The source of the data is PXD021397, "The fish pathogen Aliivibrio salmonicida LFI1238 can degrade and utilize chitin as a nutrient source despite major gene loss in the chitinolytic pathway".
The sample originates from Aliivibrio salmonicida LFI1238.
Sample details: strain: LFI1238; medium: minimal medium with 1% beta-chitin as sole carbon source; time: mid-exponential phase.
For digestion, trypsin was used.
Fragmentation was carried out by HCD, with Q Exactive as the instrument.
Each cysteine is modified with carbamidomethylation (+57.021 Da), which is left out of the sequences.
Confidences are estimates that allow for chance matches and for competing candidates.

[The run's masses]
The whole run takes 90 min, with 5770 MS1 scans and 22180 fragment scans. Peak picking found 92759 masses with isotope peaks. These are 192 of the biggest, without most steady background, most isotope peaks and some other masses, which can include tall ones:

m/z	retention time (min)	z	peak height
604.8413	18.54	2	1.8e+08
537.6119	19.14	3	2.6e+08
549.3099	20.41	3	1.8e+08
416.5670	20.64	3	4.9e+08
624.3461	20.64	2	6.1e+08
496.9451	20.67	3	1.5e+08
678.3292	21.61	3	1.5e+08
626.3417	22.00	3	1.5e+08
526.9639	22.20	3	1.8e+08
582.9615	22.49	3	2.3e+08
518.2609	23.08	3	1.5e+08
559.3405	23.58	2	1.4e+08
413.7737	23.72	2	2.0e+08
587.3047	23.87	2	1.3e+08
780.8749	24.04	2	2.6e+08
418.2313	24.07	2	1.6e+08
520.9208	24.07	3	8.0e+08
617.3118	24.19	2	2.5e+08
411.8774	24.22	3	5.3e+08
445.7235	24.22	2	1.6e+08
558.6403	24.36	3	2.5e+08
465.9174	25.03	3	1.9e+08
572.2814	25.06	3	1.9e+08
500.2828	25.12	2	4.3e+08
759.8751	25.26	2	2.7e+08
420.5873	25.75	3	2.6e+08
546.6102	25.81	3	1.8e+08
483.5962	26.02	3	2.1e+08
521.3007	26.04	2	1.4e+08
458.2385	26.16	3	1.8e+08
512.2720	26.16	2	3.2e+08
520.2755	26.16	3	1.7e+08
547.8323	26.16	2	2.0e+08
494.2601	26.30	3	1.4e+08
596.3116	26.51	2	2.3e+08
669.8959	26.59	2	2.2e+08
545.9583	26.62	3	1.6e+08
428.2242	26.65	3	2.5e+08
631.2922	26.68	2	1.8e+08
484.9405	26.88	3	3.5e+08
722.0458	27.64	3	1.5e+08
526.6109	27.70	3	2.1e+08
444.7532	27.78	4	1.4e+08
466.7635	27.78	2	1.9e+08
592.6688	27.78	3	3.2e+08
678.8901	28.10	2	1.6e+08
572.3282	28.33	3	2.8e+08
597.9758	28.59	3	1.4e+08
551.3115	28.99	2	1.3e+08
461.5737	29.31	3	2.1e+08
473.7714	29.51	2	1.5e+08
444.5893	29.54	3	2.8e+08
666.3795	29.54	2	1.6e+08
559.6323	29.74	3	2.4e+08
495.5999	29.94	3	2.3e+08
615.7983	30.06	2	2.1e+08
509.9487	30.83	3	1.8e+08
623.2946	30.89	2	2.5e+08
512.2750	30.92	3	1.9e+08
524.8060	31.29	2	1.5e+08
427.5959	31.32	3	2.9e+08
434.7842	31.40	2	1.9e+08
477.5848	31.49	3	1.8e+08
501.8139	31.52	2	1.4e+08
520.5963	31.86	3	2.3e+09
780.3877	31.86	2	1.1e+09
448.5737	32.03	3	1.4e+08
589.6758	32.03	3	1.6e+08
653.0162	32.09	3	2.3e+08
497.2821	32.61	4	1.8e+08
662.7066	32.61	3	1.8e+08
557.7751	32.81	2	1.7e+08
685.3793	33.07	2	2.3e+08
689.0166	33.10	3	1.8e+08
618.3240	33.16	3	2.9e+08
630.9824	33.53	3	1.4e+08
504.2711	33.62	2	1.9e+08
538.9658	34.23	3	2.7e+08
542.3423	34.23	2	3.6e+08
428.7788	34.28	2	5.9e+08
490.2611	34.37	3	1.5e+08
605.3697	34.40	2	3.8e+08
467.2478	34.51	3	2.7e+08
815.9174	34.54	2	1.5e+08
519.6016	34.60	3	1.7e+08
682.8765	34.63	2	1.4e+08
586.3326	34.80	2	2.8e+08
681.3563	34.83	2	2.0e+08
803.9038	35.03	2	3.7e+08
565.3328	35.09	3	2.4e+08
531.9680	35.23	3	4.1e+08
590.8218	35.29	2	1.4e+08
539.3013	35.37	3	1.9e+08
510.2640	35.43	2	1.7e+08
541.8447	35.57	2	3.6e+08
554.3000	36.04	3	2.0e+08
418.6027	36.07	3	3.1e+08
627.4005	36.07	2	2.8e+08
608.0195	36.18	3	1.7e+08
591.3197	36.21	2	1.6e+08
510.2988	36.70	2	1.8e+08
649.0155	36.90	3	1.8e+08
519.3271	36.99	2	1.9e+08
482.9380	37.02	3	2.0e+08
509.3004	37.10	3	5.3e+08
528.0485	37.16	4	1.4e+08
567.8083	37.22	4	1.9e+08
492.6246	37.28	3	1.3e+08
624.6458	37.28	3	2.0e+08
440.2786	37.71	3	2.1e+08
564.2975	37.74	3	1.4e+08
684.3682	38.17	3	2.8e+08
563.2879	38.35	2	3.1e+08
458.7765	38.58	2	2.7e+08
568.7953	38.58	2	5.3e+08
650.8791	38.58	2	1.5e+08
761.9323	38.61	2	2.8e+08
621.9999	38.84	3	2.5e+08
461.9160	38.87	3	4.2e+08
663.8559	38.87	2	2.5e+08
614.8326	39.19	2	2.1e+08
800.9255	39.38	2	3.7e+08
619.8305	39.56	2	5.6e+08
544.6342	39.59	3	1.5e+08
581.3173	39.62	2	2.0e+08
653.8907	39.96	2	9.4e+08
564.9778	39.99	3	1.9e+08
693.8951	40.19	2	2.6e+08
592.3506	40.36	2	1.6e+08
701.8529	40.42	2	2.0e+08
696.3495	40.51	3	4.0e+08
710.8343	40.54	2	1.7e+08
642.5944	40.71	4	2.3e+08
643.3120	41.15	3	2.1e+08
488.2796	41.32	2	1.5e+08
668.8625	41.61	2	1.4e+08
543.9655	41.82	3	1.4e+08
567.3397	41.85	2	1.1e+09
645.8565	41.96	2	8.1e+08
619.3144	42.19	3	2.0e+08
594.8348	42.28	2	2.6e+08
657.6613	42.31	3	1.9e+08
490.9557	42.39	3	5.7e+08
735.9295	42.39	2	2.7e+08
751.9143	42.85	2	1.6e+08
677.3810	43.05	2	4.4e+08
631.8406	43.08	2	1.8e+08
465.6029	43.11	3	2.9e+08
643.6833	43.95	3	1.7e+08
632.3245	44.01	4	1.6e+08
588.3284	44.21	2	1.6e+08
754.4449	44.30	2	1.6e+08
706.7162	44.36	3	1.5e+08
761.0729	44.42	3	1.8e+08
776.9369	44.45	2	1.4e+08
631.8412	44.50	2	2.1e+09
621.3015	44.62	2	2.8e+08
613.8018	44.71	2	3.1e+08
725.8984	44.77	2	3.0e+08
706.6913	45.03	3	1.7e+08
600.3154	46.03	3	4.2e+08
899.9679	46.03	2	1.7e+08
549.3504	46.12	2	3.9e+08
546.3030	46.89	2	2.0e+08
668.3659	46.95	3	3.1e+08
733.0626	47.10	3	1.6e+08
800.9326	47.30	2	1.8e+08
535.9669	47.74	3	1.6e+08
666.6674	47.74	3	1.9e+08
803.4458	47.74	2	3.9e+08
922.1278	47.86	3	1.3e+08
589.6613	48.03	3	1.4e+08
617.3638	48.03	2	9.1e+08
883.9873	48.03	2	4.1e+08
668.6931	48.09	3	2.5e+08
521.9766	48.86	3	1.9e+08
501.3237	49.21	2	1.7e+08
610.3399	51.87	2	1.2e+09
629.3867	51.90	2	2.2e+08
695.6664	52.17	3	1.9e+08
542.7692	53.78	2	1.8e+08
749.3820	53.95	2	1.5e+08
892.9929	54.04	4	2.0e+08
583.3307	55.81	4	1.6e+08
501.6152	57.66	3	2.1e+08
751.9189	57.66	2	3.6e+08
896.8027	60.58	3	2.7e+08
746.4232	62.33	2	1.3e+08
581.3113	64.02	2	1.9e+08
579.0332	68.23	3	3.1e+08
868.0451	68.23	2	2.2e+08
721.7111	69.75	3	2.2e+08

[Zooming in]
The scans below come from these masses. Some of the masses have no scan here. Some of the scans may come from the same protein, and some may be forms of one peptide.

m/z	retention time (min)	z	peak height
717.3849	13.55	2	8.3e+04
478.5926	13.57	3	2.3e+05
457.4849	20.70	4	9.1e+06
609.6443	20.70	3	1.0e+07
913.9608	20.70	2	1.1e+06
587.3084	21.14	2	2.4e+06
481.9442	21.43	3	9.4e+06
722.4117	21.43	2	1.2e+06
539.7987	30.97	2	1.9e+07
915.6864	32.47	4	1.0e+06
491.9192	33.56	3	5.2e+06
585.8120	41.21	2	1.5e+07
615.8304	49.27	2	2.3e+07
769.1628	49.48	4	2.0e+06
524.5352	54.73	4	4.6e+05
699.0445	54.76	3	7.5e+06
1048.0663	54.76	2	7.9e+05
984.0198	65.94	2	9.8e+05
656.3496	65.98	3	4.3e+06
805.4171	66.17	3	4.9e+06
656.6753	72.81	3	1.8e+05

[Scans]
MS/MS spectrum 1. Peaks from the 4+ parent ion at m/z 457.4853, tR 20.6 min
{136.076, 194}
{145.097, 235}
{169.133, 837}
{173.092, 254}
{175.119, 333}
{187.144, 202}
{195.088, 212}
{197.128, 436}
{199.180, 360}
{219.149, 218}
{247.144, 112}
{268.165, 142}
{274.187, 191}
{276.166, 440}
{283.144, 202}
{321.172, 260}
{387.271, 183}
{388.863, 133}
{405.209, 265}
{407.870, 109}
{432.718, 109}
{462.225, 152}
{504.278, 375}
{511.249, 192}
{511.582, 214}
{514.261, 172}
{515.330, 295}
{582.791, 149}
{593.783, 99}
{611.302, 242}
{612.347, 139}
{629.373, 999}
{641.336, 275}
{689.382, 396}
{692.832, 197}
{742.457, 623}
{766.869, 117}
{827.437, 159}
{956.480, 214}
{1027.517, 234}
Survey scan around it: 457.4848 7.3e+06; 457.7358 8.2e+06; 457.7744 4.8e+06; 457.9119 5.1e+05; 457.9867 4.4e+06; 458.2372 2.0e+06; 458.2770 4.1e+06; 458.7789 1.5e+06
Best candidate: VPVFYGHAESVHVETR, 99%
From: Aspartate-semialdehyde dehydrogenase (asd, B6EIW4)
Interpreted peaks: 136.076 is imm Y, 169.133 is a2, 175.119 is y1, 195.088 is internal-GH, 197.128 is b2, 219.149 is internal-VF-28, 247.144 is internal-VF, 276.166 is y2, 321.172 is y5^2+, 388.863 is y10^3+, 405.209 is y3, 407.870 is y11^3+, 432.718 is y15^4+, 462.225 is y12^3+, 504.278 is y4, 511.249 is y13^3+, 511.582 is y13^3+ iso1, 514.261 is y9^2+, 582.791 is y10^2+, 611.302 is y11^2+, 641.336 is y5, 692.832 is y12^2+, 827.437 is y7, 956.480 is y8, 1027.517 is y9

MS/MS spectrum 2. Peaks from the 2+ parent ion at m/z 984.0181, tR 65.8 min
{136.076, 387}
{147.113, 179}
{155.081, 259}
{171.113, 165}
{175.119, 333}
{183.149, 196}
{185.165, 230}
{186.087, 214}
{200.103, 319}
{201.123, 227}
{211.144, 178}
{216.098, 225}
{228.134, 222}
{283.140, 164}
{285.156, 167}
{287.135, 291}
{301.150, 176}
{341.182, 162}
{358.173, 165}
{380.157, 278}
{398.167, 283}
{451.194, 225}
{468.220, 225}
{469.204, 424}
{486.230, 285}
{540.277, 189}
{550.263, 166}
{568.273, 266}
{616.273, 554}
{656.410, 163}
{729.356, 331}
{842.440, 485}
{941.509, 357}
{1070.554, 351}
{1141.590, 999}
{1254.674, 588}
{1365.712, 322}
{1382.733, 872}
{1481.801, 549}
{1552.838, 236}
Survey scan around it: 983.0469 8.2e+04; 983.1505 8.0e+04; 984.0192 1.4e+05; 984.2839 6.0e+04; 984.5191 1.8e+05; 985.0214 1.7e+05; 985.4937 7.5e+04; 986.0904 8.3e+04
Best candidate: GAATNAVQIAEVLIRDYY, 99%
From: Aspartate-semialdehyde dehydrogenase (asd, B6EIW4)
Interpreted peaks: 136.076 is imm Y, 171.113 is internal-AV, 186.087 is internal-NA, 200.103 is b3, 216.098 is internal-TN, 228.134 is internal-VQ, 283.140 is b4-18, 285.156 is internal-NAV, 287.135 is internal-ATN, 301.150 is b4, 358.173 is internal-AATN, 398.167 is b5-17, 468.220 is b6-18, 469.204 is b6-17, 486.230 is b6, 568.273 is b7-17, 616.273 is y4, 729.356 is y5, 842.440 is y6, 941.509 is y7, 1070.554 is y8, 1141.590 is y9, 1254.674 is y10, 1365.712 is y11-17, 1382.733 is y11, 1481.801 is y12, 1552.838 is y13

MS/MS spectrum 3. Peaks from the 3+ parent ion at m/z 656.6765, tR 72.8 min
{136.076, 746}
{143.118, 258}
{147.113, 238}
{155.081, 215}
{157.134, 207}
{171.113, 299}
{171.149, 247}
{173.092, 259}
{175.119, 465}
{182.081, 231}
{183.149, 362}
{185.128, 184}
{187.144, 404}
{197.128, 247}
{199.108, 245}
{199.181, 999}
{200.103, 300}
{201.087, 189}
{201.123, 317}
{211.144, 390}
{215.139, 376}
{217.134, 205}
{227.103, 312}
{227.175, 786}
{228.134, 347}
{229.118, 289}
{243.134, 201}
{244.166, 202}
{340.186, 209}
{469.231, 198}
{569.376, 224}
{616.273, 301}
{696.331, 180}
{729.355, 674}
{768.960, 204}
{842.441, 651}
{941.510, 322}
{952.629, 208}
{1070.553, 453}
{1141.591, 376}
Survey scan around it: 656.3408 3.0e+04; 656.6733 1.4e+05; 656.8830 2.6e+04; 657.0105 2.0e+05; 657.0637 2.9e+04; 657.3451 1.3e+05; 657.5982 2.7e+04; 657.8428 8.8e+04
Best candidate: GAATN[Deamidated]AVQIAEVLIRDYY, 45% / GAATNAVQ[Deamidated]IAEVLIRDYY, 30% / GAATNAVQIAEVLIRDYY with an M+1 precursor, 10% / other, 15%
From: Aspartate-semialdehyde dehydrogenase (asd, B6EIW4)
Interpreted peaks (best match): 136.076 is imm Y, 182.081 is y1, 200.103 is b3, 616.273 is y4, 696.331 is b8-18, 729.355 is y5, 842.441 is y6, 941.510 is y7, 1070.553 is y8, 1141.591 is y9

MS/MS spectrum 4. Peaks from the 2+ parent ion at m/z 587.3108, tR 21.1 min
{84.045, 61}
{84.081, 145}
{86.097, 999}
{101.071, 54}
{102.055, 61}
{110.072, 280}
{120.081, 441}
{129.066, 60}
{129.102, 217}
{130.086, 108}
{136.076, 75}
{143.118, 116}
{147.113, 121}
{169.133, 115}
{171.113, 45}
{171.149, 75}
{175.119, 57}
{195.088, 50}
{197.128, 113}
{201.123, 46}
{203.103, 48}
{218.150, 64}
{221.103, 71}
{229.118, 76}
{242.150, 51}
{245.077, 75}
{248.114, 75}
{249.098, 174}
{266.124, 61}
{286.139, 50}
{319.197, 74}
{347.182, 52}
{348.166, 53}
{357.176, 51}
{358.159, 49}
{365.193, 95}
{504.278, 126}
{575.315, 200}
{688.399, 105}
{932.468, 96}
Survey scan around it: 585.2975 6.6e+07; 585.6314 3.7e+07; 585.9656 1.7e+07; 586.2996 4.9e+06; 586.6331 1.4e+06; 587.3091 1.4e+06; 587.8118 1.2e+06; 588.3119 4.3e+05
Best candidate: AGIDELAGQTAK, 99%
From: Aspartate-semialdehyde dehydrogenase (asd, B6EIW4)
Interpreted peaks: 84.045 is imm E-18, 84.081 is imm K-17, 86.097 is imm L/I, 101.071 is a2, 102.055 is imm E, 129.066 is b2, 129.102 is y1-18, 130.086 is y1-17, 143.118 is internal-GI-28, 147.113 is y1, 171.113 is internal-GI, 201.123 is y2-17, 218.150 is y2, 229.118 is internal-ID, 242.150 is b3, 245.077 is internal-DE, 286.139 is internal-GID, 319.197 is y3, 357.176 is b4, 358.159 is internal-IDE, 504.278 is y5, 575.315 is y6, 688.399 is y7, 932.468 is y9

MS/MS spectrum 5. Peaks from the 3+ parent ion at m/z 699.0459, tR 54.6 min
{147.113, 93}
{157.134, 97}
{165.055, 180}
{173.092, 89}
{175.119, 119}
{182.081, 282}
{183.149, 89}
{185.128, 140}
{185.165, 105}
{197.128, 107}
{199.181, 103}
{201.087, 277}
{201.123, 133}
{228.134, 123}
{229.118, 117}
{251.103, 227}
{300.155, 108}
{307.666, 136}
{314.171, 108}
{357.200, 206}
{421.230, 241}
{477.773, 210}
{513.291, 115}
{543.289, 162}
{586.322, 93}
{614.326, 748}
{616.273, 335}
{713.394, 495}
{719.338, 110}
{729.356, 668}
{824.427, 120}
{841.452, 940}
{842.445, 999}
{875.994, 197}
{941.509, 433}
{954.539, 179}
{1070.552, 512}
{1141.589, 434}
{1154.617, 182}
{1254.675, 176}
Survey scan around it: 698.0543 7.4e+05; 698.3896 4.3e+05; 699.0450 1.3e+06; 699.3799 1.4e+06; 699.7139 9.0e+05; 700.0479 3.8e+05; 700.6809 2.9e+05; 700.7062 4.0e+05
Compared with scan 2, this peptide measures about 128.09 Da heavier. Recurring here: scan 2's y4, y5, y6, y7, y8, y9 and y10. Moved by the same mass: that scan's b6 to 614.326 (b7 here).
Best candidate: KGAATNAVQIAEVLIRDYY, 99%
From: Aspartate-semialdehyde dehydrogenase (asd, B6EIW4)
Interpreted peaks: 157.134 is internal-IA-28, 173.092 is internal-AT, 182.081 is y1, 185.128 is internal-IA, 201.087 is internal-AE, 201.123 is internal-EV-28, 228.134 is internal-VQ, 229.118 is internal-EV, 300.155 is internal-AEV, 307.666 is b7^2+, 314.171 is internal-IAE, 357.200 is b8^2+, 421.230 is b9^2+, 477.773 is b10^2+, 513.291 is b11^2+, 543.289 is b6, 614.326 is b7, 616.273 is y4, 713.394 is b8, 729.356 is y5, 824.427 is b9-17, 841.452 is b9, 842.445 is y6, 875.994 is b17^2+, 941.509 is y7, 954.539 is b10, 1070.552 is y8, 1141.589 is y9, 1154.617 is b12, 1254.675 is y10

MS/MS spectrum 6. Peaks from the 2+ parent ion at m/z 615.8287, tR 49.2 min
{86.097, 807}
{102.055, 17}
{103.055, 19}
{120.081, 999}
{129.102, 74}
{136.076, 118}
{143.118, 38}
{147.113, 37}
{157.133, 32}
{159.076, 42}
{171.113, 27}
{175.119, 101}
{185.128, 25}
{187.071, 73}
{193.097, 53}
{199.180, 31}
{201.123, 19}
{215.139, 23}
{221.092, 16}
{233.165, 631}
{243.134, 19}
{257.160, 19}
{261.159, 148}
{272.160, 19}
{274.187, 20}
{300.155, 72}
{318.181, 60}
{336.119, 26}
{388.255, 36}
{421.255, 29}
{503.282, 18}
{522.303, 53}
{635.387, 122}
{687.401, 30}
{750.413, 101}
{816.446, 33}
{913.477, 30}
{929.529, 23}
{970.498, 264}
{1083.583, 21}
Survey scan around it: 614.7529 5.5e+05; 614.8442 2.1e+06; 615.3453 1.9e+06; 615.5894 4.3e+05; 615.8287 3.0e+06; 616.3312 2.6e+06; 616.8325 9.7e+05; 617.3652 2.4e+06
Best candidate: FLGYDLTFVR, 99%
From: Cysteine--tRNA ligase (cysS, B6EH43)
Interpreted peaks: 86.097 is imm L/I, 120.081 is imm F, 136.076 is imm Y, 143.118 is internal-LG-28, 171.113 is internal-LG, 175.119 is y1, 193.097 is internal-GY-28, 215.139 is internal-LT, 221.092 is internal-GY, 233.165 is a2, 257.160 is y2-17, 261.159 is b2, 274.187 is y2, 318.181 is b3, 336.119 is internal-GYD, 421.255 is y3, 522.303 is y4, 635.387 is y5, 750.413 is y6, 913.477 is y7, 970.498 is y8, 1083.583 is y9
Another precursor seems to contribute: DAILEAIDAGIK [z=2] - 147.113 is y1, 187.071 is b2, 300.155 is b3, 388.255 is y4, 503.282 is y5, 687.401 is y7, 816.446 is y8, 929.529 is y9

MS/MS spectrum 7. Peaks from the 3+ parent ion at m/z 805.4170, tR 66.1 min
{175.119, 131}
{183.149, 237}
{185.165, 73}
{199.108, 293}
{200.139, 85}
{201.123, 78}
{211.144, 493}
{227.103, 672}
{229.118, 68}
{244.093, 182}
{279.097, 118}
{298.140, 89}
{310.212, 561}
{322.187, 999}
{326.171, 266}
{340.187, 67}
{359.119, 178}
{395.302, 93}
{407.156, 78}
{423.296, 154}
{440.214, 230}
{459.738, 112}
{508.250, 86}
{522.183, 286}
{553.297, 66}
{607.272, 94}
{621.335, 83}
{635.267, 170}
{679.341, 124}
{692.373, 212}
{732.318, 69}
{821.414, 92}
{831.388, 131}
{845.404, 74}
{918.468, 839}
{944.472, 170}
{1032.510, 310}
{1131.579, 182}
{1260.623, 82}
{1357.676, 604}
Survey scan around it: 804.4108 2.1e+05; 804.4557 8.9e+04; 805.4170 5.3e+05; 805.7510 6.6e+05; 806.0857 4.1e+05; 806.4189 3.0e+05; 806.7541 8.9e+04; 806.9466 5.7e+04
Best candidate: YDQDIPLVIPEVNPEALADFR, 99%
From: Aspartate-semialdehyde dehydrogenase (asd, B6EIW4)
Interpreted peaks: 175.119 is y1, 183.149 is internal-IP-28, 199.108 is internal-PE-28, 201.123 is internal-DI-28, 211.144 is internal-IP, 227.103 is internal-PE, 229.118 is internal-DI, 244.093 is internal-DQ, 279.097 is b2, 298.140 is internal-PEA, 310.212 is internal-PLV, 322.187 is y2, 326.171 is internal-DIP, 340.187 is internal-IPE, 359.119 is internal-DQD, 407.156 is b3, 423.296 is internal-IPLV, 440.214 is internal-PEVN, 459.738 is y8^2+, 508.250 is y4, 522.183 is b4, 607.272 is a5, 621.335 is y5, 635.267 is b5, 679.341 is y12^2+, 692.373 is y6, 732.318 is b6, 821.414 is y7, 845.404 is b7, 918.468 is y8, 944.472 is b8, 1032.510 is y9, 1131.579 is y10, 1260.623 is y11, 1357.676 is y12

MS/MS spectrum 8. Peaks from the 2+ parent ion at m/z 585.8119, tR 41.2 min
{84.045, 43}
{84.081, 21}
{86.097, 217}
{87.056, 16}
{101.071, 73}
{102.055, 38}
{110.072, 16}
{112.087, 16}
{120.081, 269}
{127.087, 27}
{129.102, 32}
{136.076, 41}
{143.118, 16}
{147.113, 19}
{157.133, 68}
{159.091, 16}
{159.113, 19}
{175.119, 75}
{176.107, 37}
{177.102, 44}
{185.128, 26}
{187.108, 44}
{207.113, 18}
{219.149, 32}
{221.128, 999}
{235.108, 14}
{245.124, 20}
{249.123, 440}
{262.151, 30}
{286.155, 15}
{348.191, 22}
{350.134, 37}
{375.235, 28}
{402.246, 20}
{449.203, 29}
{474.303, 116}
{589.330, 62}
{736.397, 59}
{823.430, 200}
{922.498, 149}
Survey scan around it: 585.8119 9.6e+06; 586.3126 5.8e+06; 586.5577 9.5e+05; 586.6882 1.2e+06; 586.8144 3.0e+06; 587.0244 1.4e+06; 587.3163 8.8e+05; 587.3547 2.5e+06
Best candidate: TFVSFDVISR, 99%
From: Cysteine--tRNA ligase (cysS, B6EH43)
Interpreted peaks: 86.097 is imm L/I, 112.087 is imm R-17, 120.081 is imm F, 159.113 is internal-VS-28, 175.119 is y1, 187.108 is internal-VS, 207.113 is internal-SF-28, 221.128 is a2, 235.108 is internal-SF, 245.124 is y2-17, 249.123 is b2, 262.151 is y2, 348.191 is b3, 350.134 is internal-SFD, 375.235 is y3, 449.203 is internal-VSFD, 474.303 is y4, 589.330 is y5, 736.397 is y6, 823.430 is y7, 922.498 is y8

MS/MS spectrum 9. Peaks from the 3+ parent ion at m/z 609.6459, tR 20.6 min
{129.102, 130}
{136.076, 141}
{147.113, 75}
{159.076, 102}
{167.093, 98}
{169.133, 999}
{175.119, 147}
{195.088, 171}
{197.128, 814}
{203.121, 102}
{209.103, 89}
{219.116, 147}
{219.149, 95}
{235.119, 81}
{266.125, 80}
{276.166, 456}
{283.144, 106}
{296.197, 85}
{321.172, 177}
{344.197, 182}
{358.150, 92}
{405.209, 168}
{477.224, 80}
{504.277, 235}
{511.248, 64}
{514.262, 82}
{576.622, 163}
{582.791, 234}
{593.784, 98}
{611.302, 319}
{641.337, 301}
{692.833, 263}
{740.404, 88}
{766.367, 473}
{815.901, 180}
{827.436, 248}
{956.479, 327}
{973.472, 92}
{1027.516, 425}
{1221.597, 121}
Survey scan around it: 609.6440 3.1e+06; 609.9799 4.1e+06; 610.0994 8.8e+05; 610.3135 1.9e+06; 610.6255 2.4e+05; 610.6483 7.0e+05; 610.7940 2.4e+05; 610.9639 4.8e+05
The same neutral mass as scan 1, in a different charge state and at about the same time. Recurring here: scan 1's y7, y8, y9, y9^2+, y10^2+, y11^2+, y12^2+ and y13^3+.
Best candidate: VPVFYGHAESVHVETR, 99%
From: Aspartate-semialdehyde dehydrogenase (asd, B6EIW4)
Interpreted peaks: 136.076 is imm Y, 167.093 is internal-GH-28, 169.133 is a2, 175.119 is y1, 195.088 is internal-GH, 197.128 is b2, 209.103 is internal-HA, 266.125 is internal-GHA, 276.166 is y2, 296.197 is b3, 321.172 is y5^2+, 344.197 is internal-PVF, 358.150 is internal-YGH, 405.209 is y3, 504.277 is y4, 511.248 is y13^3+, 514.262 is y9^2+, 576.622 is y15^3+, 582.791 is y10^2+, 611.302 is y11^2+, 641.337 is y5, 692.833 is y12^2+, 740.404 is y6, 766.367 is y13^2+, 815.901 is y14^2+, 827.436 is y7, 956.479 is y8, 1027.516 is y9, 1221.597 is y11

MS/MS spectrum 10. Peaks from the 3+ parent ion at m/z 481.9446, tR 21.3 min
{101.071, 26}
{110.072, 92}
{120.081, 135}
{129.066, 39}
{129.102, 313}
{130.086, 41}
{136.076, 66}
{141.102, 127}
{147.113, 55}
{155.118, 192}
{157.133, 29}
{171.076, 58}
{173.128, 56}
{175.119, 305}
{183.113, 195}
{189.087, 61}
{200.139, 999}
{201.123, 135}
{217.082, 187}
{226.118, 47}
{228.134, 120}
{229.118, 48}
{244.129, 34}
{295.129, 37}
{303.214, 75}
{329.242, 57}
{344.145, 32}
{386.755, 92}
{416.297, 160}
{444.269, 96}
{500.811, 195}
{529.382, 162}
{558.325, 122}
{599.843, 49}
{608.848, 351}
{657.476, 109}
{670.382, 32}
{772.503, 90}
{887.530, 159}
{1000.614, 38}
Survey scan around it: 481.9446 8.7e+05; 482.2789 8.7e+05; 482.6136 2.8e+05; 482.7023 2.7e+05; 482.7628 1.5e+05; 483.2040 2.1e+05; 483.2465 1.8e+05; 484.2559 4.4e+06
Best candidate: NITDIDDKIIKR, 99%
From: Cysteine--tRNA ligase (cysS, B6EH43)
Interpreted peaks: 175.119 is y1, 189.087 is internal-TD-28, 200.139 is a2, 201.123 is internal-DI-28, 217.082 is internal-TD, 228.134 is b2, 229.118 is internal-DI, 244.129 is internal-DK, 303.214 is y2, 329.242 is y5^2+, 344.145 is internal-DID, 386.755 is y6^2+, 416.297 is y3, 444.269 is y7^2+, 500.811 is y8^2+, 529.382 is y4, 558.325 is y9^2+, 599.843 is y10-18^2+, 608.848 is y10^2+, 657.476 is y5, 772.503 is y6, 887.530 is y7, 1000.614 is y8

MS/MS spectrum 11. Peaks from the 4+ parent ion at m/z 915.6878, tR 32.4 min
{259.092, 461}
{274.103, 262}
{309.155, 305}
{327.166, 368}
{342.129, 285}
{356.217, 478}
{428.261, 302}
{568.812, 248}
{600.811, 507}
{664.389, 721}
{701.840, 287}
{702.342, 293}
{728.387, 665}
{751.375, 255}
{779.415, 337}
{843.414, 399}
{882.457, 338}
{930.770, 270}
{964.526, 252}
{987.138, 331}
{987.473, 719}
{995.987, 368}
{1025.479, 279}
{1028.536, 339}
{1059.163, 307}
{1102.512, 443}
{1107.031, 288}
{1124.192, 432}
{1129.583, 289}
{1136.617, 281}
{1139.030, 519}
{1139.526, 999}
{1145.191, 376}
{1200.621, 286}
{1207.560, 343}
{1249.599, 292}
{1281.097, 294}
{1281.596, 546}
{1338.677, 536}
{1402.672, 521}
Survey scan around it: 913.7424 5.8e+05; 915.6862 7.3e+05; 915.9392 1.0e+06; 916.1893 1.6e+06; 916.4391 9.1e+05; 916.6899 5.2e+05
Best candidate: LLEETDGIEVFHGNDYPTQVSDATGKDHVM[Oxidation]VAR, 99%
From: Aspartate-semialdehyde dehydrogenase (asd, B6EIW4)
Interpreted peaks: 259.092 is internal-EE, 274.103 is internal-TDG, 309.155 is internal-PTQ-18, 327.166 is internal-PTQ, 356.217 is b3, 428.261 is y4-64, 568.812 is y11-64^2+, 600.811 is y11^2+, 664.389 is y6-64, 701.840 is y13^2+, 702.342 is y13^2+ iso1, 728.387 is y6, 751.375 is y14^2+, 779.415 is y7-64, 843.414 is y7, 964.526 is y9-64, 987.138 is y27^3+, 987.473 is y18-17^2+, 995.987 is y18^2+, 1025.479 is y28^3+, 1028.536 is y9, 1059.163 is y29^3+, 1107.031 is y21-64^2+, 1129.583 is y10, 1136.617 is y11-64, 1139.030 is y21^2+, 1139.526 is y21^2+ iso1, 1145.191 is y31^3+, 1200.621 is y11, 1207.560 is y22^2+, 1281.097 is y23^2+, 1281.596 is y23^2+ iso1, 1338.677 is y13-64, 1402.672 is y13

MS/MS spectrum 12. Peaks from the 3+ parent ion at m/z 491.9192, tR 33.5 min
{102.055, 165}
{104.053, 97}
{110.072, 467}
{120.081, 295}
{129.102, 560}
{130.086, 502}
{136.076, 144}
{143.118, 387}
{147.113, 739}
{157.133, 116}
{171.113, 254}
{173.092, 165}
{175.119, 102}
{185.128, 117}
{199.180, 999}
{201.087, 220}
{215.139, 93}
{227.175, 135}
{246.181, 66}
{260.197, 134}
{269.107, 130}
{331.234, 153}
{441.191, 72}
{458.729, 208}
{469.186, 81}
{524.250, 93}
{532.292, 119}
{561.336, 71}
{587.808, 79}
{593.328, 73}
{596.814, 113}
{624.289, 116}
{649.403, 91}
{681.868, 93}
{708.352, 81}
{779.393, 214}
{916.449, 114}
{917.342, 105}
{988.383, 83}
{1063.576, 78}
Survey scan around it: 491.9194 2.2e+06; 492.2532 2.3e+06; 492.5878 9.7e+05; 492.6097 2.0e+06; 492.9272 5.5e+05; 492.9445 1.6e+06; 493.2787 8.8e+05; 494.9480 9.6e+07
Best candidate: LIAEMHADFDALK, 99%
From: Cysteine--tRNA ligase (cysS, B6EH43)
Interpreted peaks: 102.055 is imm E, 104.053 is imm M, 110.072 is imm H, 120.081 is imm F, 129.102 is y1-18, 130.086 is y1-17, 147.113 is y1, 157.133 is internal-IA-28, 173.092 is internal-AE-28, 185.128 is internal-IA, 199.180 is a2, 201.087 is internal-AE, 227.175 is b2, 260.197 is y2, 269.107 is internal-MH, 331.234 is y3, 458.729 is y8^2+, 469.186 is internal-AEMH, 524.250 is y9^2+, 593.328 is y5, 624.289 is y11^2+, 708.352 is y6, 779.393 is y7, 916.449 is y8

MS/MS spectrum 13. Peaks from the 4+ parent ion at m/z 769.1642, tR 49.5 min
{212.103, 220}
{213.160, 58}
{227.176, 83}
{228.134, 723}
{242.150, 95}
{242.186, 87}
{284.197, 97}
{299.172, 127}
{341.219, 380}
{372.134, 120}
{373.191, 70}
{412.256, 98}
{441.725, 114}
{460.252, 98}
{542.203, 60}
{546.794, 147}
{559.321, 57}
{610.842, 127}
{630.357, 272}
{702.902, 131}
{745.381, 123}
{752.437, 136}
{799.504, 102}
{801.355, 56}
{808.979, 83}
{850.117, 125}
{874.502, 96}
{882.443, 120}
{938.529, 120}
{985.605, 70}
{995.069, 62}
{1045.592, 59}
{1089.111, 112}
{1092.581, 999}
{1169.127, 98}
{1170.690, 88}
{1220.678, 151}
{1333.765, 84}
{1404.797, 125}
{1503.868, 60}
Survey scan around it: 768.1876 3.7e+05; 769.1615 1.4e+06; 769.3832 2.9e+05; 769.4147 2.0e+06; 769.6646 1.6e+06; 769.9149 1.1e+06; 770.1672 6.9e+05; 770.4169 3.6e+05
Best candidate: NIIANPNCSTIQMLVALKPIHDAVGIDR, 99%
From: Aspartate-semialdehyde dehydrogenase (asd, B6EIW4)
Interpreted peaks: 212.103 is internal-NP, 213.160 is internal-LV, 227.176 is internal-II, 228.134 is b2, 242.150 is internal-IQ, 242.186 is internal-LK, 284.197 is internal-LVA, 299.172 is internal-IAN, 341.219 is b3, 372.134 is internal-PNC, 373.191 is internal-IQM, 412.256 is b4, 441.725 is y8^2+, 460.252 is y4, 546.794 is y10^2+, 559.321 is y5, 610.842 is y11^2+, 630.357 is y6, 702.902 is y13^2+, 745.381 is y7, 752.437 is y14^2+, 808.979 is y15^2+, 850.117 is y23^3+, 874.502 is y16^2+, 882.443 is y8, 938.529 is y17^2+, 995.069 is y18^2+, 1045.592 is y19^2+, 1089.111 is y20^2+, 1092.581 is y10, 1169.127 is y21^2+, 1220.678 is y11, 1333.765 is y12, 1404.797 is y13, 1503.868 is y14

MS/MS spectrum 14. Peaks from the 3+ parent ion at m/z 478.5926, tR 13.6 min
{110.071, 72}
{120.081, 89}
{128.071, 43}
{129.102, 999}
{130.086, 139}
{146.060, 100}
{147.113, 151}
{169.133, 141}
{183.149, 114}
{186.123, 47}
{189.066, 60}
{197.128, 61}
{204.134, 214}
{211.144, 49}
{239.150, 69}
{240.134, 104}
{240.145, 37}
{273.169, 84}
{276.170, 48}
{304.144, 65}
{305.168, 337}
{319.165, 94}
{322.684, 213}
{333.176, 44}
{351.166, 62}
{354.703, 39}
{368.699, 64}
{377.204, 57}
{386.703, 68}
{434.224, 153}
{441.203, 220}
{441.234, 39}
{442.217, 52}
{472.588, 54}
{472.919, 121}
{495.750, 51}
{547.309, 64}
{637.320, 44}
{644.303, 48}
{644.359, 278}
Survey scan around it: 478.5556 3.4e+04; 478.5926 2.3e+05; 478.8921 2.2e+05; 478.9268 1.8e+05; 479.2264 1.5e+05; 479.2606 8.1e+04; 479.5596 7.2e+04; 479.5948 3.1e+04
Best candidate: QKEEFKPITEGK, 99%
From: Cysteine--tRNA ligase (cysS, B6EH43)
Interpreted peaks: 120.081 is b2-18^2+, 129.102 is y1-18, 130.086 is y1-17, 147.113 is y1, 186.123 is y2-18, 204.134 is y2, 239.150 is b2-18, 240.134 is b2-17, 322.684 is y6^2+, 333.176 is y3, 386.703 is b6-18^2+, 434.224 is y4, 441.234 is internal-PITE, 472.588 is prec-18^3+, 472.919 is prec-17^3+, 547.309 is y5, 644.303 is b5-18, 644.359 is y6

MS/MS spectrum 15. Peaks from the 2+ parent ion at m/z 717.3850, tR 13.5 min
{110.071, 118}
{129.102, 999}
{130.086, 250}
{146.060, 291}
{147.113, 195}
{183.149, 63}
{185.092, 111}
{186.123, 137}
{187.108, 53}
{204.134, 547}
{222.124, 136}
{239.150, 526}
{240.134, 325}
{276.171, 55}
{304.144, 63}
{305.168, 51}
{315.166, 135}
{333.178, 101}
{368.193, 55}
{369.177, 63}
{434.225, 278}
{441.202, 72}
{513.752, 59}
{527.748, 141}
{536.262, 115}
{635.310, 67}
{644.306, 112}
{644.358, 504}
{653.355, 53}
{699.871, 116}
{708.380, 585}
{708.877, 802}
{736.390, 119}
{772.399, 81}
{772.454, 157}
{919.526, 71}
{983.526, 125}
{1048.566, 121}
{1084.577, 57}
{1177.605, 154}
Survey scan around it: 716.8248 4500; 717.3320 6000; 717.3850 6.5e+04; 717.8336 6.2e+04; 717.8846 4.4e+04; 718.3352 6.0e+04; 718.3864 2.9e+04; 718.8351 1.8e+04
Same neutral mass as scan 14, at another charge and at about the same time. The peaks in common include scan 14's y1, y2, y3, y4 and y6.
Best candidate: QKEEFKPITEGK, 99%
From: Cysteine--tRNA ligase (cysS, B6EH43)
Interpreted peaks: 129.102 is y1-18, 130.086 is y1-17, 147.113 is y1, 186.123 is y2-18, 187.108 is y2-17, 204.134 is y2, 239.150 is b2-18, 240.134 is b2-17, 276.171 is internal-FK, 315.166 is y3-18, 333.178 is y3, 368.193 is b3-18, 369.177 is b3-17, 434.225 is y4, 644.306 is b5-18, 644.358 is y6, 653.355 is y11^2+, 708.380 is prec-18^2+, 708.877 is prec-17^2+, 772.399 is b6-18, 772.454 is y7, 919.526 is y8, 983.526 is b8-17, 1048.566 is y9, 1084.577 is b9-17, 1177.605 is y10

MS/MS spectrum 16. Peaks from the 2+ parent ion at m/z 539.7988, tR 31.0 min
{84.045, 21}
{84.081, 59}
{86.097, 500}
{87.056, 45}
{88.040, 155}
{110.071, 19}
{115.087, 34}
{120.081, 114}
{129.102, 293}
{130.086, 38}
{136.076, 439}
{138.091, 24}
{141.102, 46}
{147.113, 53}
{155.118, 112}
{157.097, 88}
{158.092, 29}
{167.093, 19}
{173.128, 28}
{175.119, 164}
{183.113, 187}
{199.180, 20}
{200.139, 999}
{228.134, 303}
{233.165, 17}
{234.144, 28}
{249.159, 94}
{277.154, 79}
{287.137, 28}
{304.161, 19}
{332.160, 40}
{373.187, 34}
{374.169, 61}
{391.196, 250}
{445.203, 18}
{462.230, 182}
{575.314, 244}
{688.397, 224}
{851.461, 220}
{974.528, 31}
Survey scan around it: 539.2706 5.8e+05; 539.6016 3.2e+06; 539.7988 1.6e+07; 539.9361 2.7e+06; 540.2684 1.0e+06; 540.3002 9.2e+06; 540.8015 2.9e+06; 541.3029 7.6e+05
Best candidate: NLYLLASER, 99%
From: Aspartate-semialdehyde dehydrogenase (asd, B6EIW4)
Interpreted peaks: 84.045 is imm E-18, 86.097 is imm L/I, 87.056 is a1, 136.076 is imm Y, 158.092 is y1-17, 175.119 is y1, 200.139 is a2, 228.134 is b2, 249.159 is internal-LY-28, 277.154 is internal-LY, 287.137 is y2-17, 304.161 is y2, 373.187 is b3-18, 374.169 is b3-17, 391.196 is b3, 445.203 is y4-17, 462.230 is y4, 575.314 is y5, 688.397 is b6, 851.461 is y7

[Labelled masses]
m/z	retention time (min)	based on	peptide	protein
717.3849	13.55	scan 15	QKEEFKPITEGK	cysS
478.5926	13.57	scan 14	QKEEFKPITEGK	cysS
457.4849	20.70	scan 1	VPVFYGHAESVHVETR	asd
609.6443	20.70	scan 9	VPVFYGHAESVHVETR	asd
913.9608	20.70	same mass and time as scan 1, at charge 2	VPVFYGHAESVHVETR	asd
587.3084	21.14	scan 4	AGIDELAGQTAK	asd
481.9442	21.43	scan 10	NITDIDDKIIKR	cysS
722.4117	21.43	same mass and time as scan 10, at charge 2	NITDIDDKIIKR	cysS
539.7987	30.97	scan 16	NLYLLASER	asd
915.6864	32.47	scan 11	LLEETDGIEVFHGNDYPTQVSDATGKDHVM[Oxidation]VAR	asd
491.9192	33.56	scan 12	LIAEMHADFDALK	cysS
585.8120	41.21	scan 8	TFVSFDVISR	cysS
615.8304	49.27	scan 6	FLGYDLTFVR	cysS
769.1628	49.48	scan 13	NIIANPNCSTIQMLVALKPIHDAVGIDR	asd
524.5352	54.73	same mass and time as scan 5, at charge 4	KGAATNAVQIAEVLIRDYY	asd
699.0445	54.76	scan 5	KGAATNAVQIAEVLIRDYY	asd
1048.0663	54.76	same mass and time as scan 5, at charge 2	KGAATNAVQIAEVLIRDYY	asd
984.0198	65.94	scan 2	GAATNAVQIAEVLIRDYY	asd
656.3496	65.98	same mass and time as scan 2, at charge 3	GAATNAVQIAEVLIRDYY	asd
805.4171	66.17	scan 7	YDQDIPLVIPEVNPEALADFR	asd
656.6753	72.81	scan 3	GAATN[Deamidated]AVQIAEVLIRDYY (modification uncertain)	asd

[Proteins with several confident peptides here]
- Scans 1, 2, 3, 4, 5, 7, 9, 11, 13 and 16: 8 peptides of Aspartate-semialdehyde dehydrogenase (asd, B6EIW4). These scans cover residues 33-41, 102-122, 125-152, 167-178, 239-254, 265-297 and 319-337 of its 337 residues.
- Scans 6, 8, 10, 12, 14 and 15: 5 peptides of Cysteine--tRNA ligase (cysS, B6EH43). These scans cover residues 11-22, 43-52, 56-77 and 92-104 of its 462 residues.